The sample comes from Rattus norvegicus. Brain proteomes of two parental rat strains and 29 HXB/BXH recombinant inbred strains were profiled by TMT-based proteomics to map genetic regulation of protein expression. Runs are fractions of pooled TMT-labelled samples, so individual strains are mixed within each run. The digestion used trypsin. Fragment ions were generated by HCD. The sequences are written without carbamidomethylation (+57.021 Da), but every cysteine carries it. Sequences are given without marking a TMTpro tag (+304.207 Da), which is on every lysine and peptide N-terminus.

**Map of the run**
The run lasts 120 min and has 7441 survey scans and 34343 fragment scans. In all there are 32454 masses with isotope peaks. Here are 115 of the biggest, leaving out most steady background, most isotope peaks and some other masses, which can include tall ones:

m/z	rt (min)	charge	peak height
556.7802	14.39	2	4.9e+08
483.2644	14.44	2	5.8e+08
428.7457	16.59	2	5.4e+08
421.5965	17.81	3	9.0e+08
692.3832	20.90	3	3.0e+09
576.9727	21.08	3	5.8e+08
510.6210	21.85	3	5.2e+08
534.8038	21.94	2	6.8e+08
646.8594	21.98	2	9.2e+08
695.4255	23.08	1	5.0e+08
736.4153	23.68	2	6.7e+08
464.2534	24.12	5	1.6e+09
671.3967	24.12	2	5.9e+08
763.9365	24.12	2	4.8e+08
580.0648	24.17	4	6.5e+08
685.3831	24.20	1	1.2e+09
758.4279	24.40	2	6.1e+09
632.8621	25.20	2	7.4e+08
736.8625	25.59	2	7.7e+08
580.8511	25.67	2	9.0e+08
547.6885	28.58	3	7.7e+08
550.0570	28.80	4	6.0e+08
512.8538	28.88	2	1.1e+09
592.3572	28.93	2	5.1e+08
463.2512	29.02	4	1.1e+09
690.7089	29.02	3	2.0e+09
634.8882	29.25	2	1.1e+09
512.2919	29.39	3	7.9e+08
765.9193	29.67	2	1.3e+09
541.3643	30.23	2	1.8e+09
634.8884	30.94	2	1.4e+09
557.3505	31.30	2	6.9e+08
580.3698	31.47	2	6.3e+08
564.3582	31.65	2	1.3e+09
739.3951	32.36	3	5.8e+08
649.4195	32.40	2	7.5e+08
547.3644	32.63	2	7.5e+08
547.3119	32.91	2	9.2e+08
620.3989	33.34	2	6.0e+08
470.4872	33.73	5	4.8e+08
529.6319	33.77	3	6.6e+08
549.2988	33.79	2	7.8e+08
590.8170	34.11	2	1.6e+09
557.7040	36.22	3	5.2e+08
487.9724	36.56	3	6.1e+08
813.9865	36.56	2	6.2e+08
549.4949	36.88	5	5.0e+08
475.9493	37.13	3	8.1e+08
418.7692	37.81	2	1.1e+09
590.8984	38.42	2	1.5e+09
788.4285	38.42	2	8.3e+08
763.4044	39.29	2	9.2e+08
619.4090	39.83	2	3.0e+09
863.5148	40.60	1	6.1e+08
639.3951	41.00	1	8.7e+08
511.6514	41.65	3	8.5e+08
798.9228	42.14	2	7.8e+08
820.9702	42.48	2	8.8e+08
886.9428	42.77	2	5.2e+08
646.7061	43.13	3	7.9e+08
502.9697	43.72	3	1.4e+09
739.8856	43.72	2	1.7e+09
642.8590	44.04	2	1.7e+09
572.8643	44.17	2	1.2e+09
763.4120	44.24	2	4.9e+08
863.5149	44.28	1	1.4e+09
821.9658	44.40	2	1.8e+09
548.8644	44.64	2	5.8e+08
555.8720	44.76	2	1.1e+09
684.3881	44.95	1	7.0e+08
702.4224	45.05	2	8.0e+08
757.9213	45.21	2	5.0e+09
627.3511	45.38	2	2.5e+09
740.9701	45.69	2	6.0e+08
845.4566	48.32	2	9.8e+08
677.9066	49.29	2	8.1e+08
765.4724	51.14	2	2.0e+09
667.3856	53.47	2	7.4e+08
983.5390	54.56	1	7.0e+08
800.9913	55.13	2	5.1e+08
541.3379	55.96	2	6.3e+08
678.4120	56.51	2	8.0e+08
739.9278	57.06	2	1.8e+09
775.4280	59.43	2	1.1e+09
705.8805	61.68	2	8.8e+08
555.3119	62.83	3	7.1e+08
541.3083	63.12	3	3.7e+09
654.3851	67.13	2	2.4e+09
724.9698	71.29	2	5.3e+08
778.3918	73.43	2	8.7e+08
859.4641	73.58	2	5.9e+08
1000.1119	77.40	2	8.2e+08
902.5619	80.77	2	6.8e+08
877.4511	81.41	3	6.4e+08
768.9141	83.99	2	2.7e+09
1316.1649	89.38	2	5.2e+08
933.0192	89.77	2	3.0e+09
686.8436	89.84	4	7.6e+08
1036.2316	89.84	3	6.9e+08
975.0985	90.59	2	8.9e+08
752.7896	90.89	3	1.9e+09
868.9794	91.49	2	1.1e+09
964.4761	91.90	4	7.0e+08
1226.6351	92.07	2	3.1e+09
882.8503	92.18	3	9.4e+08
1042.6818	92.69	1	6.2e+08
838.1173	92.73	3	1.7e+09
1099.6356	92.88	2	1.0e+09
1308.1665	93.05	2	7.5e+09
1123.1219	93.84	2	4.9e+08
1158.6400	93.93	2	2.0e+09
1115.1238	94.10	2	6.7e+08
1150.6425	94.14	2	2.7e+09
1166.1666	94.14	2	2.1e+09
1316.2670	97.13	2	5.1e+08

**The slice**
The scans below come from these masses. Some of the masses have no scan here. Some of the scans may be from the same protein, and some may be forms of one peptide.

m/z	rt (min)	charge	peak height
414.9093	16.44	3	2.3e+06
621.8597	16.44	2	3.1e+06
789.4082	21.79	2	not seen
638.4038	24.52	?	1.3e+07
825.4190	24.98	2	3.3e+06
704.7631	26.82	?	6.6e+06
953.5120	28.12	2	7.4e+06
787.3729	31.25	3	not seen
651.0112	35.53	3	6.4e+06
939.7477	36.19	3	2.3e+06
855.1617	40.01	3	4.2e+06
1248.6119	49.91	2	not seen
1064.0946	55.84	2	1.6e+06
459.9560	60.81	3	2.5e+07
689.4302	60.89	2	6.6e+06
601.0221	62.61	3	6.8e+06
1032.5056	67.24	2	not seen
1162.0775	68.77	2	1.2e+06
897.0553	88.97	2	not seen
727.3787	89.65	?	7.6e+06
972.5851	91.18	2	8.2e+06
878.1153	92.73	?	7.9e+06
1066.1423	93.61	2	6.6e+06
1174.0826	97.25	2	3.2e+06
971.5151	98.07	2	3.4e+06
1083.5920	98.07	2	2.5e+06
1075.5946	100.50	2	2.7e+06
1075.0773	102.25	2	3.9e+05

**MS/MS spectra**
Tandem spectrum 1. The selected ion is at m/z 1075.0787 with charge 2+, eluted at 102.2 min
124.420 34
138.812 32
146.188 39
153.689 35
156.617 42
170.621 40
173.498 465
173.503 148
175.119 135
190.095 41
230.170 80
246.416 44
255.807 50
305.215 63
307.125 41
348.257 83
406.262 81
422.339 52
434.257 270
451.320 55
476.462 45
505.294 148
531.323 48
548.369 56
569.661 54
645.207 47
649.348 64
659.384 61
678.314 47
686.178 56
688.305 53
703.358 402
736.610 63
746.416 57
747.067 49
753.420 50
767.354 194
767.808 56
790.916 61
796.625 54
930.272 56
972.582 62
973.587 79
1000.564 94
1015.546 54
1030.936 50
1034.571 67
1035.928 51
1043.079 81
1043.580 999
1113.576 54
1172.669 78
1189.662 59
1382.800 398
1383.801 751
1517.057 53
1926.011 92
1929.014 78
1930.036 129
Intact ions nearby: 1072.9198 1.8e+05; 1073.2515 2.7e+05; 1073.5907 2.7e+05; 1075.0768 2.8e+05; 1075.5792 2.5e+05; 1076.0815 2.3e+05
Top candidate: EAM[Oxidation]DPIAELLSQLSGVR
How sure: 99%
Source protein: E3 ubiquitin-protein ligase KCMF1 (Kcmf1, A0A0G2JX46)
What each peak is:
mz,ion
175.119,y1
531.323,y5
659.384,y6
746.416,y7
972.582,y9
1172.669,y11
1382.800,y13
434.257,b1
505.294,b2
767.354,b4
703.358,b4-CH4SO
1113.576,b8-CH4SO
406.262,a1
1043.079,parent-CH4SO^2+
305.215,whole tag

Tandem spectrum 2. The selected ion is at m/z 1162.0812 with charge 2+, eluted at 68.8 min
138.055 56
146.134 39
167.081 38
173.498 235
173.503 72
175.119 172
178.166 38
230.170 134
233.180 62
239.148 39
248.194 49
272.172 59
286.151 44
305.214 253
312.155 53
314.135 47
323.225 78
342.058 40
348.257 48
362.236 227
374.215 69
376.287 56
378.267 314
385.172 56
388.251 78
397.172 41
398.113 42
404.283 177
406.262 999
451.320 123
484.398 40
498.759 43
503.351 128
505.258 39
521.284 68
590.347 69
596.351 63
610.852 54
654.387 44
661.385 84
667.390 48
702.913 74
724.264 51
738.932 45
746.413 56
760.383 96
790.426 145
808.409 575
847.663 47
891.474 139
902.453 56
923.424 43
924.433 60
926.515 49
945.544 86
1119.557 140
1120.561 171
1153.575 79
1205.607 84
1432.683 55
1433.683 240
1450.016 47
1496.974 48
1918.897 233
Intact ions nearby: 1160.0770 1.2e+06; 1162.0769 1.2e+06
Top candidate: TPSAETPSEPVDWTFAQR
How sure: 99%
Source protein: Kinesin-like protein KIF1B (Kif1b, O88658)
What each peak is:
mz,ion
175.119,y1
374.215,y3
521.284,y4
808.409,y6
1119.557,y9
1432.683,y12
406.262,b1
590.347,b3
661.385,b4
790.426,b5
891.474,b6
286.151,y2-NH3
378.267,a1
1153.575,parent-NH3^2+
312.155,int PVD
314.135,int PSE
385.172,int PSAE
305.214,whole tag
1120.561,y9 M+1

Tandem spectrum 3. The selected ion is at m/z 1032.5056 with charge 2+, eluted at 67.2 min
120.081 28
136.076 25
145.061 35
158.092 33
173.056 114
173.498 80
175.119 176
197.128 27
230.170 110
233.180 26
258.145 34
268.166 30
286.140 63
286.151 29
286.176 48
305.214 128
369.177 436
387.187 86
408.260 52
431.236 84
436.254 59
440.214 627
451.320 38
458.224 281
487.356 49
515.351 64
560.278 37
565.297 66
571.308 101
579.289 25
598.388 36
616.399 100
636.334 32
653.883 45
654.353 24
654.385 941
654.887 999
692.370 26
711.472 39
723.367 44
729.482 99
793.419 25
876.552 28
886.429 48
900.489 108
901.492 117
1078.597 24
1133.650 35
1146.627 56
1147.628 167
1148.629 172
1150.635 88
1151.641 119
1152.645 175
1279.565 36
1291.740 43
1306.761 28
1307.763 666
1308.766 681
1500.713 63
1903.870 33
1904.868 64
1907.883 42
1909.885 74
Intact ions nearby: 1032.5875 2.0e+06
Top candidate: MEASYYDNIIEQQR
How sure: 90%
Source protein: Dedicator of cyto-kinesis 3 (Dock3, F1M4N6)
What each peak is:
mz,ion
175.119,y1
431.236,y3
560.278,y4
900.489,y7
436.254,b1
565.297,b2
636.334,b3
723.367,b4
886.429,b5
158.092,y1-NH3
286.151,y2-NH3
408.260,a1
136.076,imm. Y
305.214,whole tag
901.492,y7 M+1

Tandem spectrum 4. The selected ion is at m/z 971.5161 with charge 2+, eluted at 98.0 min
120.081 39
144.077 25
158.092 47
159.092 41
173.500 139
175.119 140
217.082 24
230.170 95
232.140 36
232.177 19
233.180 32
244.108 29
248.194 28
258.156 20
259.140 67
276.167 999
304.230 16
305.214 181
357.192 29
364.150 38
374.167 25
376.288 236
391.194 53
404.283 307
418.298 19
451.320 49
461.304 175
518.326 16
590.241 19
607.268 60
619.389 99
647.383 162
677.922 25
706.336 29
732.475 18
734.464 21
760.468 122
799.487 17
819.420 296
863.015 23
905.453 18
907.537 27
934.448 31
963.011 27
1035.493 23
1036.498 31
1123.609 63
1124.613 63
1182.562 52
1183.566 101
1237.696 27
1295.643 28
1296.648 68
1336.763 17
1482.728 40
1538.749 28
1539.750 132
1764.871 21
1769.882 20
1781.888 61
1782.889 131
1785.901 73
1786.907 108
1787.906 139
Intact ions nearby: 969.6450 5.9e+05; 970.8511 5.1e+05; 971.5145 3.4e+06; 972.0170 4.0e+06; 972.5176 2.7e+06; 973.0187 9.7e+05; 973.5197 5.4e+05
Top candidate: VGWIFTDLVSEDTR
How sure: 99%
Source protein: Nuclear protein localization protein 4 homolog (Nploc4, Q9ES54)
What each peak is:
mz,ion
175.119,y1
276.167,y2
391.194,y3
607.268,y5
706.336,y6
819.420,y7
934.448,y8
1035.493,y9
1182.562,y10
1295.643,y11
1538.749,y13
404.283,b1
461.304,b2
647.383,b3
760.468,b4
907.537,b5
1123.609,b7
158.092,y1-NH3
258.156,y2-H2O
259.140,y2-NH3
374.167,y3-NH3
590.241,y5-NH3
376.288,a1
619.389,a3
732.475,a4
963.011,parent-NH3^2+
217.082,int TD
244.108,int GW
357.192,int GWI
364.150,int FTD
120.081,imm. F
159.092,imm. W
305.214,whole tag
1124.613,b7 M+1

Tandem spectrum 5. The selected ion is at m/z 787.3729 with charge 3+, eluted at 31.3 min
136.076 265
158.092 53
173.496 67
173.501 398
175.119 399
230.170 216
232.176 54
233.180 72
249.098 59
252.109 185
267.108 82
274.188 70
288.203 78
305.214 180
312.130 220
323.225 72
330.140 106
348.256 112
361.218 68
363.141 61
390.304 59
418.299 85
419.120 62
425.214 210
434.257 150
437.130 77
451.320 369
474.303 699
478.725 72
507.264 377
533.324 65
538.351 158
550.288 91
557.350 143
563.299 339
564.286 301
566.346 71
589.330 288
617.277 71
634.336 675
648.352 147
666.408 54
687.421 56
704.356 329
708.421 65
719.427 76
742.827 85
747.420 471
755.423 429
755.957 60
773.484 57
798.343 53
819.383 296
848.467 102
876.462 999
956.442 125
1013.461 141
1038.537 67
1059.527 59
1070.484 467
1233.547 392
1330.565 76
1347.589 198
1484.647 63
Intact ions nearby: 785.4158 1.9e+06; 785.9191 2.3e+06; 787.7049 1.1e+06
Top candidate: EEAIEHNYGGHDDDLSVR
How sure: 99%
Source protein: Ubiquitin carboxyl-terminal hydrolase 7 (Usp7, A0A8I5ZZJ8)
What each peak is:
mz,ion
175.119,y1
274.188,y2
361.218,y3
474.303,y4
589.330,y5
704.356,y6
819.383,y7
956.442,y8
478.725,y8^2+
1013.461,y9
1070.484,y10
1233.547,y11
617.277,y11^2+
1347.589,y12
1484.647,y13
742.827,y13^2+
434.257,b1
563.299,b2
634.336,b3
747.420,b4
876.462,b5
507.264,b6^2+
564.286,b7^2+
158.092,y1-NH3
1330.565,y12-NH3
798.343,y14-H2O^2+
719.427,a4
848.467,a5
249.098,int EH-H2O
252.109,int HN
267.108,int EH
136.076,imm. Y
305.214,whole tag

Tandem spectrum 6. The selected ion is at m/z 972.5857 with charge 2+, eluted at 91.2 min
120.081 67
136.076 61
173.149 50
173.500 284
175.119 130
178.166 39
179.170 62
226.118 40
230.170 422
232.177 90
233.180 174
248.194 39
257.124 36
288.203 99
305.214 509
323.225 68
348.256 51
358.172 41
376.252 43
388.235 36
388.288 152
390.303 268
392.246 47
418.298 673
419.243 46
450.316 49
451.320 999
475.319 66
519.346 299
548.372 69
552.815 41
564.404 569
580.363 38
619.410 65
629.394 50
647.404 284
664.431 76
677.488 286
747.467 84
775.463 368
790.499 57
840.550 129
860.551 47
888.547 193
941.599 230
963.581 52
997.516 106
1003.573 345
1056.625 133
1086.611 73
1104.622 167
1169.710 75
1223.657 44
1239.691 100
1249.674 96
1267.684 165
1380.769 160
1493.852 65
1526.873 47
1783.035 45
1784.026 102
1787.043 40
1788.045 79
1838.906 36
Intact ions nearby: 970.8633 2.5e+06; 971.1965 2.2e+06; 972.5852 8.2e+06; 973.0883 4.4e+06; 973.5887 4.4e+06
Top candidate: LTQQLDTYILK
How sure: 99%
Source protein: Kelch-like protein 22 (Klhl22, D3ZZC3)
What each peak is:
mz,ion
451.320,y1
564.404,y2
677.488,y3
840.550,y4
941.599,y5
1056.625,y6
1169.710,y7
1526.873,y10
418.298,b1
519.346,b2
647.404,b3
775.463,b4
888.547,b5
1003.573,b6
1104.622,b7
1267.684,b8
1380.769,b9
1493.852,b10
629.394,b3-H2O
1086.611,b7-H2O
1249.674,b8-H2O
390.303,a1
619.410,a3
747.467,a4
860.551,a5
1239.691,a8
963.581,parent-H2O^2+
257.124,int QQ
358.172,int TQQ
136.076,imm. Y
305.214,whole tag

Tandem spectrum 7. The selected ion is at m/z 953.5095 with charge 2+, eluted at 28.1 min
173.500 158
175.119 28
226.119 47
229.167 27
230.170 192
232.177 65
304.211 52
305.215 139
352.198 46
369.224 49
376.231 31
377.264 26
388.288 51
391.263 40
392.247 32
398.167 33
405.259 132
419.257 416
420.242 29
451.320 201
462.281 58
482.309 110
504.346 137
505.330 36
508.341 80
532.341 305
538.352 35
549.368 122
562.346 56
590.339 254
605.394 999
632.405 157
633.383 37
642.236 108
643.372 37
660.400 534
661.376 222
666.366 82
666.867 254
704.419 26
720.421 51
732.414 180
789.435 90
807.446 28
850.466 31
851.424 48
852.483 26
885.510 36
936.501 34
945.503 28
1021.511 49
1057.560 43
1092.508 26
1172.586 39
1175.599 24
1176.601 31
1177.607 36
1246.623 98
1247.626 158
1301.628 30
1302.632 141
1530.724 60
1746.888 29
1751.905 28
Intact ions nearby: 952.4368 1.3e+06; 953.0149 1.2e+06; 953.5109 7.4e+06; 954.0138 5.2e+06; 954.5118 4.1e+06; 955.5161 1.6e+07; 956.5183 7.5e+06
Top candidate: NLQPQGDEDPGK
How sure: 99%
Source protein: TBC1 domain family member 9B (Tbc1d9b, F1LRL4)
What each peak is:
mz,ion
451.320,y1
508.341,y2
605.394,y3
720.421,y4
1021.511,y7
1246.623,y9
419.257,b1
532.341,b2
660.400,b3
885.510,b5
1057.560,b7
1301.628,b9
643.372,b3-NH3
391.263,a1
504.346,a2
632.405,a3
226.119,int QP
398.167,int PQGD
642.236,int PQGDED
305.215,whole tag

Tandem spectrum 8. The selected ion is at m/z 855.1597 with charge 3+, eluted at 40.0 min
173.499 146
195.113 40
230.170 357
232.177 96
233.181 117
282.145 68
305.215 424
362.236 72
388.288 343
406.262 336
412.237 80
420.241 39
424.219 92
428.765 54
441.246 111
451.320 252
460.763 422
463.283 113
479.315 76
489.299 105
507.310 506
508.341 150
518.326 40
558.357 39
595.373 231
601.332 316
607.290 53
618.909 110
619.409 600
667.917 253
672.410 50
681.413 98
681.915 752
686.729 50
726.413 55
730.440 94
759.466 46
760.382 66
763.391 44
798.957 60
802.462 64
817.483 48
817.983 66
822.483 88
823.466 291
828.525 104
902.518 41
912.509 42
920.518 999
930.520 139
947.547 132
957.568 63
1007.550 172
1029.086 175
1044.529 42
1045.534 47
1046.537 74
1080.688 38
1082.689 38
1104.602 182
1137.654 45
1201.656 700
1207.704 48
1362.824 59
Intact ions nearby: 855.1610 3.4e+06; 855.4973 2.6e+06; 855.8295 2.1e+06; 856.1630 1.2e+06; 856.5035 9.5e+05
Top candidate: TTPPTQKPPSPPMSGK
How sure: 99%
Source protein: a variant or close relative of Abl interactor 1 (Abi1, Q9QZM5)
What each peak is:
mz,ion
451.320,y1
508.341,y2
595.373,y3
726.413,y4
823.466,y5
412.237,y5^2+
920.518,y6
460.763,y6^2+
1007.550,y7
1104.602,y8
1201.656,y9
601.332,y9^2+
817.483,y10^2+
1029.086,y14^2+
406.262,b1
507.310,b2
802.462,b5
930.520,b6
1362.824,b7
681.915,b7^2+
730.440,b8^2+
822.483,b10^2+
489.299,b2-H2O
912.509,b6-H2O
479.315,a2
195.113,int PP
282.145,int PPS
424.219,int PPTQ
607.290,int PPSPPM
759.466,int PTQK
305.215,whole tag
817.983,y10^2+ M+1

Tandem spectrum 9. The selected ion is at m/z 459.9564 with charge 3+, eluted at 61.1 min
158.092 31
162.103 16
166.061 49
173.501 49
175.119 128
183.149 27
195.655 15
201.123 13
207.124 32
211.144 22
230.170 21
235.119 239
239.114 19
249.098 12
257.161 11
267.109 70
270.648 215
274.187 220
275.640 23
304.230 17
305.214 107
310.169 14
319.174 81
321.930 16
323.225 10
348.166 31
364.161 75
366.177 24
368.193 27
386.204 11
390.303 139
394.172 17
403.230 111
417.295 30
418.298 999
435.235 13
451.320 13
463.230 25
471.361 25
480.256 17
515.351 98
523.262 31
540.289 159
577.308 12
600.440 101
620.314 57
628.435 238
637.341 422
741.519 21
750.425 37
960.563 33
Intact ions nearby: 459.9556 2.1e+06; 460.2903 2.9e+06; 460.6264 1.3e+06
Top candidate: LPLLPHEVR
How sure: 99%
Source protein: ATPase Get3 (Get3, G3V9T7)
What each peak is:
mz,ion
175.119,y1
274.187,y2
403.230,y3
540.289,y4
270.648,y4^2+
637.341,y5
319.174,y5^2+
750.425,y6
960.563,y8
418.298,b1
515.351,b2
628.435,b3
741.519,b4
158.092,y1-NH3
257.161,y2-NH3
386.204,y3-NH3
523.262,y4-NH3
620.314,y5-NH3
310.169,y5-H2O^2+
390.303,a1
600.440,a3
183.149,int PL-CO
207.124,int PH-CO
211.144,int PL
235.119,int PH
239.114,int HE-CO
249.098,int HE-H2O
267.109,int HE
348.166,int HEV-H2O
364.161,int PHE
366.177,int HEV
463.230,int PHEV
305.214,whole tag

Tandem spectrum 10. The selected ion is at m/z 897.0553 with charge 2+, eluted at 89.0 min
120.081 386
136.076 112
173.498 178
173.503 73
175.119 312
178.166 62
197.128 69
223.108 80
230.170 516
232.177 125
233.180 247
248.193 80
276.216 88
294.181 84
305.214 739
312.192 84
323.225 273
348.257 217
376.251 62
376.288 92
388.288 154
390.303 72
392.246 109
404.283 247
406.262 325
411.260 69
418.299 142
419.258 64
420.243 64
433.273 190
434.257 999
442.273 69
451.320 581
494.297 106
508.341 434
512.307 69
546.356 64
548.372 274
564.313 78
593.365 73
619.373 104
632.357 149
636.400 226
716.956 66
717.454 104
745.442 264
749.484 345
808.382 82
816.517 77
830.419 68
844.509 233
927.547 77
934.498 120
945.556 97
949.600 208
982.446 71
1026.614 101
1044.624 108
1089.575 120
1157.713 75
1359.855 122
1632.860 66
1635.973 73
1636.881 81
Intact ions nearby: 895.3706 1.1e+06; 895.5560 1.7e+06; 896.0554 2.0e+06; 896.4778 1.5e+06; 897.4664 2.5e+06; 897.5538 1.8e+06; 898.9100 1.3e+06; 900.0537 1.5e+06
Top candidate: EPTLVTVLQGK
How sure: 99%
Source protein: HECT and RLD domain containing E3 ubiquitin protein ligase family member 1 (Herc1, A0A0G2JTT6)
What each peak is:
mz,ion
451.320,y1
508.341,y2
636.400,y3
749.484,y4
949.600,y6
1359.855,y10
434.257,b1
632.357,b3
745.442,b4
844.509,b5
945.556,b6
1044.624,b7
1157.713,b8
619.373,y3-NH3
927.547,b6-H2O
1026.614,b7-H2O
406.262,a1
816.517,a5
294.181,int PTL-H2O
312.192,int PTL
411.260,int PTLV
512.307,int PTLVT
305.214,whole tag

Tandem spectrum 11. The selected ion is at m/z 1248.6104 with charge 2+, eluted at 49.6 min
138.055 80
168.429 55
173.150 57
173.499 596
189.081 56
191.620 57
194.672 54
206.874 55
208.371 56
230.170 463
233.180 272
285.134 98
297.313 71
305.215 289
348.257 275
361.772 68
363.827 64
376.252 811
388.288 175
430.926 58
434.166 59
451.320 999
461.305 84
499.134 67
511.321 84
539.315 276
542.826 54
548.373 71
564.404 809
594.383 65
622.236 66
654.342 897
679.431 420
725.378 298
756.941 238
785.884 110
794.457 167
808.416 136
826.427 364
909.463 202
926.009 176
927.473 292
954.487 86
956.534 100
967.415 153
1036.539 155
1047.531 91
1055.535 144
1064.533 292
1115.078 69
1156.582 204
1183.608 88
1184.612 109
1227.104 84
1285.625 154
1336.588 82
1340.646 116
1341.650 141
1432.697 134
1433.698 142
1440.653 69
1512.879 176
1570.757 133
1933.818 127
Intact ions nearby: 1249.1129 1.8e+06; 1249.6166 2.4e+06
Top candidate: AYDATTHFETTCDDIK
How sure: 99%
Source protein: Rab GDP dissociation inhibitor beta (Gdi2, P50399)
What each peak is:
mz,ion
451.320,y1
564.404,y2
679.431,y3
794.457,y4
954.487,y5
1055.535,y6
1156.582,y7
1285.625,y8
1432.697,y9
376.252,b1
539.315,b2
654.342,b3
725.378,b4
826.427,b5
927.473,b6
1064.533,b7
1340.646,b9
808.416,b5-H2O
909.463,b6-H2O
348.257,a1
511.321,a2
1036.539,a7
285.134,int HF
305.215,whole tag
1341.650,b9 M+1
1433.698,y9 M+1

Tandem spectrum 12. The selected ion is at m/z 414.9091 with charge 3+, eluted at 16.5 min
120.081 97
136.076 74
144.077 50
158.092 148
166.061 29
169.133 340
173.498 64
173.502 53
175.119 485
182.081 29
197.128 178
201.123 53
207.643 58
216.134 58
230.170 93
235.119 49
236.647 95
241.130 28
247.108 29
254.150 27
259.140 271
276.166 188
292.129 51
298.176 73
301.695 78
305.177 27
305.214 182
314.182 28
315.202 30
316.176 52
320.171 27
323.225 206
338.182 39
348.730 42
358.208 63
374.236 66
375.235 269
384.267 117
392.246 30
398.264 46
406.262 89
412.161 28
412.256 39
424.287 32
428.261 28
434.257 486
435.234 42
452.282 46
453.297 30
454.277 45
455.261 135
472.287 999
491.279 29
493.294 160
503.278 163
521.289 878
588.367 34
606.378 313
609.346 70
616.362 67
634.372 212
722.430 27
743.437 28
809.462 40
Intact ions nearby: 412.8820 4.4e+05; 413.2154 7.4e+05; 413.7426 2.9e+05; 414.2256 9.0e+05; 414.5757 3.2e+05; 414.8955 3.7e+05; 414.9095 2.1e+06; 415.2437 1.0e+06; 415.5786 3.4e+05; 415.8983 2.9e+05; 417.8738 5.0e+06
Top candidate: ESLHPVTR
How sure: 99%
Source protein: Ring finger protein 214 (Rnf214, D4A3V4)
What each peak is:
mz,ion
175.119,y1
276.166,y2
375.235,y3
472.287,y4
236.647,y4^2+
609.346,y5
305.177,y5^2+
722.430,y6
809.462,y7
434.257,b1
521.289,b2
634.372,b3
158.092,y1-NH3
259.140,y2-NH3
358.208,y3-NH3
454.277,y4-H2O
455.261,y4-NH3
503.278,b2-H2O
616.362,b3-H2O
406.262,a1
493.294,a2
606.378,a3
169.133,int PV-CO
197.128,int PV
201.123,int SL
235.119,int HP
298.176,int PVT
320.171,int SLH-H2O
338.182,int SLH
435.234,int SLHP
305.214,whole tag

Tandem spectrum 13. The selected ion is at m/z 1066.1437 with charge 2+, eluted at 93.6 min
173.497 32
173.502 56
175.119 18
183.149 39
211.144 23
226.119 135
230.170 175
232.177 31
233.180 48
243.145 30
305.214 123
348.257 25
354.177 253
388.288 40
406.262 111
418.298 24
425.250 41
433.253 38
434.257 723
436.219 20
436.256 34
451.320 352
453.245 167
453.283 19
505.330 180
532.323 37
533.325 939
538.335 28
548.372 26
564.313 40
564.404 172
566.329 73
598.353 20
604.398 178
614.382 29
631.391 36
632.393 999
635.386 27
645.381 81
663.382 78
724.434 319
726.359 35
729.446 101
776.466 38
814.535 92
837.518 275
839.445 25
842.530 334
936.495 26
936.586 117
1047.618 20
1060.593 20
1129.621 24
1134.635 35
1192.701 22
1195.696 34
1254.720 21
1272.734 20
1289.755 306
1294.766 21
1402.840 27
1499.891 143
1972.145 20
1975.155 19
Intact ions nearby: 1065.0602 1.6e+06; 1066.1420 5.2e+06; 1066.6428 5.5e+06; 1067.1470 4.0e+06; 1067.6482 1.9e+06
Top candidate: EVVPLPQQVLCLK
How sure: 99%
Source protein: HECT and RLD domain containing E3 ubiquitin protein ligase family member 1 (Herc1, A0A0G2JTT6)
What each peak is:
mz,ion
451.320,y1
564.404,y2
724.434,y3
837.518,y4
936.586,y5
1192.701,y7
1289.755,y8
645.381,y8^2+
1402.840,y9
1499.891,y10
434.257,b1
533.325,b2
632.393,b3
729.446,b4
842.530,b5
1195.696,b8
1294.766,b9
1047.618,y6-NH3
1272.734,y8-NH3
614.382,b3-H2O
406.262,a1
505.330,a2
604.398,a3
814.535,a5
183.149,int PL-CO
211.144,int PL
226.119,int PQ
354.177,int PQQ
436.256,int PLPQ
453.245,int PQQV
564.313,int PLPQQ
566.329,int PQQVL
663.382,int PLPQQV
726.359,int PQQVLC
305.214,whole tag

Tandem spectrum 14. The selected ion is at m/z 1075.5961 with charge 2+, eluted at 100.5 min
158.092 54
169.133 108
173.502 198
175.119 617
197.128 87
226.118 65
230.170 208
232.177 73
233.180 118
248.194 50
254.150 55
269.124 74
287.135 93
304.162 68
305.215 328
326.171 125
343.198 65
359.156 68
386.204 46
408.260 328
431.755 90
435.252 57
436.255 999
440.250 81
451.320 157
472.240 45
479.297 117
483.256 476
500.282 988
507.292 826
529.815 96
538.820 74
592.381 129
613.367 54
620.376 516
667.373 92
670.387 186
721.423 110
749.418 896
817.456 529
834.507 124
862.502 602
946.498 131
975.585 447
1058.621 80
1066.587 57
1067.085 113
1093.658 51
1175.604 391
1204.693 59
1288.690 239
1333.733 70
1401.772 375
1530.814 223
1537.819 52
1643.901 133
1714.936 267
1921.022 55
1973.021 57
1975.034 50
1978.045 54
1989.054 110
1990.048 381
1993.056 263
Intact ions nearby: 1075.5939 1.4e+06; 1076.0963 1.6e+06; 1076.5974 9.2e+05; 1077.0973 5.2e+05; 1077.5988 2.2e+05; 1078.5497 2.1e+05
Top candidate: MALELLTQEFGIPVER
How sure: 99%
Source protein: Alanine--tRNA ligase, cytoplasmic (Aars1, P50475)
What each peak is:
mz,ion
175.119,y1
304.162,y2
500.282,y4
613.367,y5
670.387,y6
817.456,y7
946.498,y8
1175.604,y10
1288.690,y11
1401.772,y12
1530.814,y13
1643.901,y14
1714.936,y15
436.255,b1
507.292,b2
620.376,b3
749.418,b4
862.502,b5
975.585,b6
1204.693,b8
1333.733,b9
1537.819,b11
158.092,y1-NH3
287.135,y2-NH3
386.204,y3-NH3
483.256,y4-NH3
1058.621,b7-H2O
408.260,a1
479.297,a2
592.381,a3
721.423,a4
834.507,a5
1066.587,parent-H2O^2+
1067.085,parent-NH3^2+
169.133,int PV-CO
197.128,int PV
326.171,int PVE
343.198,int LTQ
359.156,int TQE
472.240,int LTQE
305.215,whole tag

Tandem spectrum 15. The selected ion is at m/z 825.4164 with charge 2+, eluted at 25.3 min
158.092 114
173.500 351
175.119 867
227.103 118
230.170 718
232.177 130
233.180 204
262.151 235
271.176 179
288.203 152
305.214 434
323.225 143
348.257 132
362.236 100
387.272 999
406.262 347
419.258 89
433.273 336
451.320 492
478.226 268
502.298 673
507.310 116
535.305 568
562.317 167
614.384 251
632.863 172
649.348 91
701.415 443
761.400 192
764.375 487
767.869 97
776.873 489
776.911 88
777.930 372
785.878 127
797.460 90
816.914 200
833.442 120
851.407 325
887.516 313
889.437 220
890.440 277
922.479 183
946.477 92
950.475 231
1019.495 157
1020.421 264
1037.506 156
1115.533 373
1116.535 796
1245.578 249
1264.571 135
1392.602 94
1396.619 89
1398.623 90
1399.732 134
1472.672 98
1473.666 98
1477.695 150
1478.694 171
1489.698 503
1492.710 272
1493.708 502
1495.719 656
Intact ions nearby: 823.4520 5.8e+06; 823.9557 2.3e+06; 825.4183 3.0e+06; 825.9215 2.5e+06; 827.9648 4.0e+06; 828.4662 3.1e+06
Top candidate: TEPEANSDDVIR
How sure: 99%
Source protein: Coagulation factor X (F10, Q63207)
What each peak is:
mz,ion
175.119,y1
288.203,y2
387.272,y3
502.298,y4
889.437,y8
1115.533,y10
406.262,b1
535.305,b2
761.400,b4
946.477,b6
158.092,y1-NH3
271.176,y2-NH3
507.310,a2
305.214,whole tag

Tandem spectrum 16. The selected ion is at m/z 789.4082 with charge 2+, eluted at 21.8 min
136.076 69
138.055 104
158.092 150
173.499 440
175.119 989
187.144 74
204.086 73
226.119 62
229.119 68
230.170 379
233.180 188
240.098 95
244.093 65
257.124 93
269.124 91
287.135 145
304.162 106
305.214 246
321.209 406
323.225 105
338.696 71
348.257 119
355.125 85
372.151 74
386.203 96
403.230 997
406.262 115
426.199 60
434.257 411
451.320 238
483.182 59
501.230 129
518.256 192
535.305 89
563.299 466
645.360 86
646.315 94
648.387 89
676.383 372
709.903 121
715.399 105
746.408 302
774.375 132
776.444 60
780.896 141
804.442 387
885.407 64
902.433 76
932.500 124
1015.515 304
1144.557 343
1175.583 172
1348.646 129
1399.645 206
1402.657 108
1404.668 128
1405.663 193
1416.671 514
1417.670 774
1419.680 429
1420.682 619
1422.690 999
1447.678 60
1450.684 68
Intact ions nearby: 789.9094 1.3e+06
Top candidate: EELQQQDVER
How sure: 99%
Source protein: Cap binding complex dependent translation initiation factor (Ctif, D3ZD47)
What each peak is:
mz,ion
175.119,y1
304.162,y2
403.230,y3
518.256,y4
646.315,y5
774.375,y6
902.433,y7
1015.515,y8
1144.557,y9
434.257,b1
563.299,b2
676.383,b3
804.442,b4
932.500,b5
1175.583,b7
158.092,y1-NH3
287.135,y2-NH3
386.203,y3-NH3
501.230,y4-NH3
885.407,y7-NH3
406.262,a1
535.305,a2
648.387,a3
776.444,a4
780.896,parent-NH3^2+
229.119,int VE
244.093,int QD
257.124,int QQ
372.151,int QQD
305.214,whole tag

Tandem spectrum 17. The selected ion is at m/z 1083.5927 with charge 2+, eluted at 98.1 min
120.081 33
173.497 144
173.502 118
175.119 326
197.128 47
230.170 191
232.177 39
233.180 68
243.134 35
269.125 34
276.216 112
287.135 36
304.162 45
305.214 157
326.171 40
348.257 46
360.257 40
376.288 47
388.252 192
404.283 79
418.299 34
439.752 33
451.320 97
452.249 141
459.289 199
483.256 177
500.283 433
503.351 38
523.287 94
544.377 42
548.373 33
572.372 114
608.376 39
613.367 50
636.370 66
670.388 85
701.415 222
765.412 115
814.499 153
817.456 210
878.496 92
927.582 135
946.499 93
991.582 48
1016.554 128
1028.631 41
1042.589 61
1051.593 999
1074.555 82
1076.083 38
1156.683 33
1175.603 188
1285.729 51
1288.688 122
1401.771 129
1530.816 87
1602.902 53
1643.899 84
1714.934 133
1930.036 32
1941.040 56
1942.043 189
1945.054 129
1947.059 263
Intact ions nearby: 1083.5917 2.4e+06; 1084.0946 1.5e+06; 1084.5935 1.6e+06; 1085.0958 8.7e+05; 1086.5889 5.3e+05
Against scan 14, this peptide measures about 15.99 Da heavier. Recurring here: that scan's y7, y8, y10, y11, y12, y13, y14 and y15. Moved by the same mass: scan 14's b1 to 452.249, b2 to 523.287, b3 to 636.370, b4 to 765.412, b5 to 878.496.
Top candidate: M[Oxidation]ALELLTQEFGIPVER
How sure: 99%
Source protein: Alanine--tRNA ligase, cytoplasmic (Aars1, P50475)
What each peak is:
mz,ion
175.119,y1
304.162,y2
500.283,y4
613.367,y5
670.388,y6
817.456,y7
946.499,y8
1074.555,y9
1175.603,y10
1288.688,y11
1401.771,y12
1530.816,y13
1643.899,y14
1714.934,y15
452.249,b1
523.287,b2
636.370,b3
765.412,b4
878.496,b5
991.582,b6
287.135,y2-NH3
483.256,y4-NH3
459.289,b2-CH4SO
572.372,b3-CH4SO
701.415,b4-CH4SO
814.499,b5-CH4SO
927.582,b6-CH4SO
1028.631,b7-CH4SO
1156.683,b8-CH4SO
1285.729,b9-CH4SO
1602.902,b12-CH4SO
608.376,a3
1051.593,parent-CH4SO^2+
326.171,int PVE
120.081,imm. F
305.214,whole tag

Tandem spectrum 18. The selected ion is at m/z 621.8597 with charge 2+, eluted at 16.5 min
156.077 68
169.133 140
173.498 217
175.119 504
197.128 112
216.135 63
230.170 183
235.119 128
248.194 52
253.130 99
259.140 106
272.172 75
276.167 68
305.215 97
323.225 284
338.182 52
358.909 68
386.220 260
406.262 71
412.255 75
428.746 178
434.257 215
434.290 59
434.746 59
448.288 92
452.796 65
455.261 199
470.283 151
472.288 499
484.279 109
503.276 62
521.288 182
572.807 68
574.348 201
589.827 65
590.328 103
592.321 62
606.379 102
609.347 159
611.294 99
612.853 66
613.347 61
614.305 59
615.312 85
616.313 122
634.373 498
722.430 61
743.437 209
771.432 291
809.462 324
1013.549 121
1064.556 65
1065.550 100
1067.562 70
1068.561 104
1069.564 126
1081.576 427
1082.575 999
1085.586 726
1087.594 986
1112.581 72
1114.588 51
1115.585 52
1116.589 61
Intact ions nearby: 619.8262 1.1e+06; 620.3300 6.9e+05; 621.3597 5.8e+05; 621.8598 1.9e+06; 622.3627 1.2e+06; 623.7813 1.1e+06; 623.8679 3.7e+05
The same neutral mass as scan 12, at another charge and at about the same time. The peaks in common include that scan's b2, b3, y1, y2, y4, y5, y6 and y7.
Top candidate: ESLHPVTR
How sure: 99%
Source protein: Ring finger protein 214 (Rnf214, D4A3V4)
What each peak is:
mz,ion
175.119,y1
276.167,y2
472.288,y4
609.347,y5
722.430,y6
809.462,y7
434.257,b1
521.288,b2
634.373,b3
771.432,b4
386.220,b4^2+
434.746,b5^2+
484.279,b6^2+
259.140,y2-NH3
455.261,y4-NH3
592.321,y5-NH3
503.276,b2-H2O
406.262,a1
606.379,a3
743.437,a4
612.853,parent-H2O^2+
613.347,parent-NH3^2+
338.182,int SLH
305.215,whole tag

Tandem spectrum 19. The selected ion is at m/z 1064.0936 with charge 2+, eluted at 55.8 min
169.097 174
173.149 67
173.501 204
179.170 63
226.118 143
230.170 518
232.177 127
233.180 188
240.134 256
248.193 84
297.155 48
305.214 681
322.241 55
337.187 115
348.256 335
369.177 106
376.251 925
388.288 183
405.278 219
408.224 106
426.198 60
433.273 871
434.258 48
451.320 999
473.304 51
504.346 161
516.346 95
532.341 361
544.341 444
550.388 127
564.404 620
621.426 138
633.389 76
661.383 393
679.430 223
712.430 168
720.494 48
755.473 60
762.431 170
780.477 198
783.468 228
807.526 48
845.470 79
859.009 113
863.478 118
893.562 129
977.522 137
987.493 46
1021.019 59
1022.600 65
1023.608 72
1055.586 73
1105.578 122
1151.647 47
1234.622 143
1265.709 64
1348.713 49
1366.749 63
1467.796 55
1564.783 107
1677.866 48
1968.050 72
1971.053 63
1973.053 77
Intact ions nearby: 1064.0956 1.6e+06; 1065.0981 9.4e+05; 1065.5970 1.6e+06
Top candidate: QVETTNQELTDLK
How sure: 99%
Source protein: A-kinase anchoring protein 9 (Akap9, A0A0G2K548)
What each peak is:
mz,ion
451.320,y1
564.404,y2
679.430,y3
780.477,y4
893.562,y5
1022.600,y6
433.273,b1
532.341,b2
661.383,b3
762.431,b4
863.478,b5
977.522,b6
1105.578,b7
1234.622,b8
845.470,b5-H2O
405.278,a1
504.346,a2
633.389,a3
1055.586,parent-NH3^2+
305.214,whole tag
1023.608,y6 M+1

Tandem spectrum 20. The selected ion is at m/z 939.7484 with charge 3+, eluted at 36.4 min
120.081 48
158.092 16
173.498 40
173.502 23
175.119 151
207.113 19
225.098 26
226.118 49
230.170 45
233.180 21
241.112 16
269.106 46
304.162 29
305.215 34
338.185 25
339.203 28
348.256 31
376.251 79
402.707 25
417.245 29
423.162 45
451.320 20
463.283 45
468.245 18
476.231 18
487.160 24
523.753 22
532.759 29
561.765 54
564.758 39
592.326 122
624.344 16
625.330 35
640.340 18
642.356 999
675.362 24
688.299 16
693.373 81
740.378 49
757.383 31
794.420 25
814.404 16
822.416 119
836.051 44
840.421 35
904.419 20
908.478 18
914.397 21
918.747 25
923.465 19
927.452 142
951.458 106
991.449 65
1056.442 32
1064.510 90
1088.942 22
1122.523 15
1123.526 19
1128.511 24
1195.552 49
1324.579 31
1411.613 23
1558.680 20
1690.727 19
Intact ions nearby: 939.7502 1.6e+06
Top candidate: ASETEENGSDSFMHSM[Oxidation]DPQLER
How sure: 99%
Source protein: Dynamin-1 (Dnm1, P21575)
What each peak is:
mz,ion
175.119,y1
304.162,y2
417.245,y3
642.356,y5
757.383,y6
904.419,y7
991.449,y8
1128.511,y9
564.758,y9^2+
376.251,b1
463.283,b2
592.326,b3
693.373,b4
822.416,b5
951.458,b6
1122.523,b8
1324.579,b10
1411.613,b11
1558.680,b12
158.092,y1-NH3
624.344,y5-H2O
625.330,y5-NH3
840.421,y7-CH4SO
927.452,y8-CH4SO
1064.510,y9-CH4SO
532.759,y9-CH4SO^2+
1195.552,y10-CH4SO
675.362,b4-H2O
348.256,a1
794.420,a5
923.465,a6
225.098,int HS
226.118,int PQ
241.112,int MH-CO
269.106,int MH
339.203,int PQL
468.245,int PQLE
487.160,int HSM[Oxidation]D
120.081,imm. F
305.215,whole tag
1123.526,b8 M+1

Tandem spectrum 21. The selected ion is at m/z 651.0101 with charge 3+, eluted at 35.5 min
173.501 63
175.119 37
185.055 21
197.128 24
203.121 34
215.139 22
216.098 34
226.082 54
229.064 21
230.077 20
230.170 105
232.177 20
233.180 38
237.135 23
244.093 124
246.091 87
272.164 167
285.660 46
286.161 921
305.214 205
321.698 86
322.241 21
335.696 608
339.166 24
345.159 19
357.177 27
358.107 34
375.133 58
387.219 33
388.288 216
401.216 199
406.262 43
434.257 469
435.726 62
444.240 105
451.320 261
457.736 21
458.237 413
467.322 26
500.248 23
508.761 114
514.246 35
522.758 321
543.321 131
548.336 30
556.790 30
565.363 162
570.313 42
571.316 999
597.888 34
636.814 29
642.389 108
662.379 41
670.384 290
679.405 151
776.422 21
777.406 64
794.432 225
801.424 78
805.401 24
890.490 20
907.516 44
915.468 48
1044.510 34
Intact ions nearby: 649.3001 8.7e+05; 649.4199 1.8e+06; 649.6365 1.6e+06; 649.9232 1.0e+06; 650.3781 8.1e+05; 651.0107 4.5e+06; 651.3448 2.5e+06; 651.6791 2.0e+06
Top candidate: EHVMNEIDNNK
How sure: 99%
Source protein: Nucleobindin-2 (Nucb2, Q9JI85)
What each peak is:
mz,ion
451.320,y1
565.363,y2
679.405,y3
794.432,y4
907.516,y5
434.257,b1
571.316,b2
286.161,b2^2+
670.384,b3
335.696,b3^2+
801.424,b4
401.216,b4^2+
915.468,b5
458.237,b5^2+
1044.510,b6
522.758,b6^2+
636.814,b8^2+
548.336,y2-NH3
662.379,y3-NH3
776.422,y4-H2O
777.406,y4-NH3
890.490,y5-NH3
514.246,b6-NH3^2+
406.262,a1
543.321,a2
642.389,a3
216.098,int NE-CO
226.082,int NE-H2O
230.077,int DN
237.135,int HV
244.093,int NE
246.091,int MN
339.166,int NEI-H2O
345.159,int VMN
357.177,int NEI
375.133,int MNE
305.214,whole tag

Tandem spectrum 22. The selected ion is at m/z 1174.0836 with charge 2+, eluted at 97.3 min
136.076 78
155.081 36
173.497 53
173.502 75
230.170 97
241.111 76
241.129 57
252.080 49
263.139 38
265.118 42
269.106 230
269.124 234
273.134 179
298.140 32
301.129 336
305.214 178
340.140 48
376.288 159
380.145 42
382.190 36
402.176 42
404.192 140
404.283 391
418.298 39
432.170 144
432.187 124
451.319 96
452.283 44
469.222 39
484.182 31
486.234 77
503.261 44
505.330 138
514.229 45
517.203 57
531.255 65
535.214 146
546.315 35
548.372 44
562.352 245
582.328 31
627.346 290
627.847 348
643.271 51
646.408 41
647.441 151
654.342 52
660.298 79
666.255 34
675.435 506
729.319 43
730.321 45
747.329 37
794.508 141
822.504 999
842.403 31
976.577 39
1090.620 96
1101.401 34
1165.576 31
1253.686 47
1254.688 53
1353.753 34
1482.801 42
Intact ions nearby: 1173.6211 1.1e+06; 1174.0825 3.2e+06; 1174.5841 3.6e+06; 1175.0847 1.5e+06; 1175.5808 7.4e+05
Top candidate: VTGLFPGNYVESIMHYTD
How sure: 99%
Source protein: Abl interactor 1 (Abi1, Q9QZM5)
What each peak is:
mz,ion
535.214,y4
666.255,y5
404.283,b1
505.330,b2
562.352,b3
675.435,b4
822.504,b5
976.577,b7
1090.620,b8
1253.686,b9
380.145,y3-H2O
517.203,y4-H2O
376.288,a1
647.441,a4
794.508,a5
1165.576,parent-NH3^2+
155.081,int PG
241.111,int MH-CO
263.139,int YV
265.118,int YT
269.106,int MH
269.124,int PGN
273.134,int HY-CO
301.129,int HY
382.190,int IMH
402.176,int HYT
432.170,int MHY
432.187,int PGNY
469.222,int SIMH
531.255,int PGNYV
660.298,int PGNYVE
136.076,imm. Y
305.214,whole tag
1254.688,b9 M+1

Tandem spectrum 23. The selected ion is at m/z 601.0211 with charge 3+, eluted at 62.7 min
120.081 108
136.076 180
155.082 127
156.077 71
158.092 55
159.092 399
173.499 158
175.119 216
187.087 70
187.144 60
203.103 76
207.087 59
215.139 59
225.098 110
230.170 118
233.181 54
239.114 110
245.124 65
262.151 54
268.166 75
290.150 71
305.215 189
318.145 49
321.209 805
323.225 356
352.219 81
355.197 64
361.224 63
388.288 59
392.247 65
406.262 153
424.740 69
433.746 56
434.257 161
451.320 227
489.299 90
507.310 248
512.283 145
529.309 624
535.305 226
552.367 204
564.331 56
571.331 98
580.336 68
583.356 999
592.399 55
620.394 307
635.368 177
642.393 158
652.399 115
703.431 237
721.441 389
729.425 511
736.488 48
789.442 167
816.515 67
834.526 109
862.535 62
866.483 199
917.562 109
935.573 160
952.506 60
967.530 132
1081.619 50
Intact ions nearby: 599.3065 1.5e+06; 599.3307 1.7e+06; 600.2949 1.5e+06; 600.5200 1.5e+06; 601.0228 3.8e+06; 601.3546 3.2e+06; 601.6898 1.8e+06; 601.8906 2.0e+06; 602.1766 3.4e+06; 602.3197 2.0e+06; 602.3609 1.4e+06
Top candidate: TTLTLTHSLPGISR
How sure: 99%
Source protein: Dedicator of cyto-kinesis 3 (Dock3, F1M4N6)
What each peak is:
mz,ion
175.119,y1
262.151,y2
529.309,y5
642.393,y6
729.425,y7
866.483,y8
433.746,y8^2+
967.530,y9
406.262,b1
507.310,b2
620.394,b3
721.441,b4
834.526,b5
935.573,b6
580.336,b8^2+
158.092,y1-NH3
245.124,y2-NH3
512.283,y5-NH3
424.740,y8-H2O^2+
489.299,b2-H2O
703.431,b4-H2O
816.515,b5-H2O
917.562,b6-H2O
571.331,b8-H2O^2+
592.399,a3
155.082,int PG
187.144,int TL-CO
207.087,int HS-H2O
215.139,int TL
225.098,int HS
239.114,int TH
268.166,int LPG
355.197,int SLPG
305.215,whole tag

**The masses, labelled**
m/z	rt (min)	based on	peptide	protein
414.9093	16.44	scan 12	ESLHPVTR	Rnf214
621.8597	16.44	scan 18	ESLHPVTR	Rnf214
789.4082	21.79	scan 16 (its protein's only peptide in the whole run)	EELQQQDVER	Ctif (rests on one peptide)
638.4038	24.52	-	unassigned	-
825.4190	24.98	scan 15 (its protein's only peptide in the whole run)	TEPEANSDDVIR	F10 (rests on one peptide)
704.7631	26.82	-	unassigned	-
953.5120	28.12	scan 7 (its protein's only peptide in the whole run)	NLQPQGDEDPGK	Tbc1d9b (rests on one peptide)
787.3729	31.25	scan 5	EEAIEHNYGGHDDDLSVR	Usp7
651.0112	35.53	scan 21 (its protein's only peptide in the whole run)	EHVMNEIDNNK	Nucb2 (rests on one peptide)
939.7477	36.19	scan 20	ASETEENGSDSFMHSM[Oxidation]DPQLER	Dnm1
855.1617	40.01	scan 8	TTPPTQKPPSPPMSGK	a variant or close relative of Abi1
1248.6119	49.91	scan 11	AYDATTHFETTCDDIK	Gdi2
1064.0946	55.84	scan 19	QVETTNQELTDLK	Akap9
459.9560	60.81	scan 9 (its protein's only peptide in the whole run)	LPLLPHEVR	Get3 (rests on one peptide)
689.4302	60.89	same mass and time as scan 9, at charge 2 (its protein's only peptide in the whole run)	LPLLPHEVR	Get3 (rests on one peptide)
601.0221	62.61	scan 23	TTLTLTHSLPGISR	Dock3
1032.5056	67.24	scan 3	MEASYYDNIIEQQR	Dock3
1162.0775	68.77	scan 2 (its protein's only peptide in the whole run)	TPSAETPSEPVDWTFAQR	Kif1b (rests on one peptide)
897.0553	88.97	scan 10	EPTLVTVLQGK	Herc1
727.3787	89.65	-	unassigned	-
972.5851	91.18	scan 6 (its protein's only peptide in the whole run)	LTQQLDTYILK	Klhl22 (rests on one peptide)
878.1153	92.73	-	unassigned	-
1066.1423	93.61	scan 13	EVVPLPQQVLCLK	Herc1
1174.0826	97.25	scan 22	VTGLFPGNYVESIMHYTD	Abi1
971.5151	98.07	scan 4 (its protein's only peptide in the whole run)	VGWIFTDLVSEDTR	Nploc4 (rests on one peptide)
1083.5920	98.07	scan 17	M[Oxidation]ALELLTQEFGIPVER	Aars1
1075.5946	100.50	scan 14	MALELLTQEFGIPVER	Aars1
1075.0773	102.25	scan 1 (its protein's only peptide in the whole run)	EAM[Oxidation]DPIAELLSQLSGVR	Kcmf1 (rests on one peptide)

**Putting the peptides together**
- Scans 3 and 23: 2 peptides of Dedicator of cyto-kinesis 3 (Dock3, F1M4N6). These scans cover residues 1336-1349 and 1479-1492 of its 2071 residues.
- Scans 8 and 22: 2 peptides of Abl interactor 1 (Abi1, Q9QZM5) or of its close relatives.
- Scans 10 and 13: 2 peptides of HECT and RLD domain containing E3 ubiquitin protein ligase family member 1 (Herc1, A0A0G2JTT6). These scans cover residues 46-58 and 4341-4351 of its 4869 residues.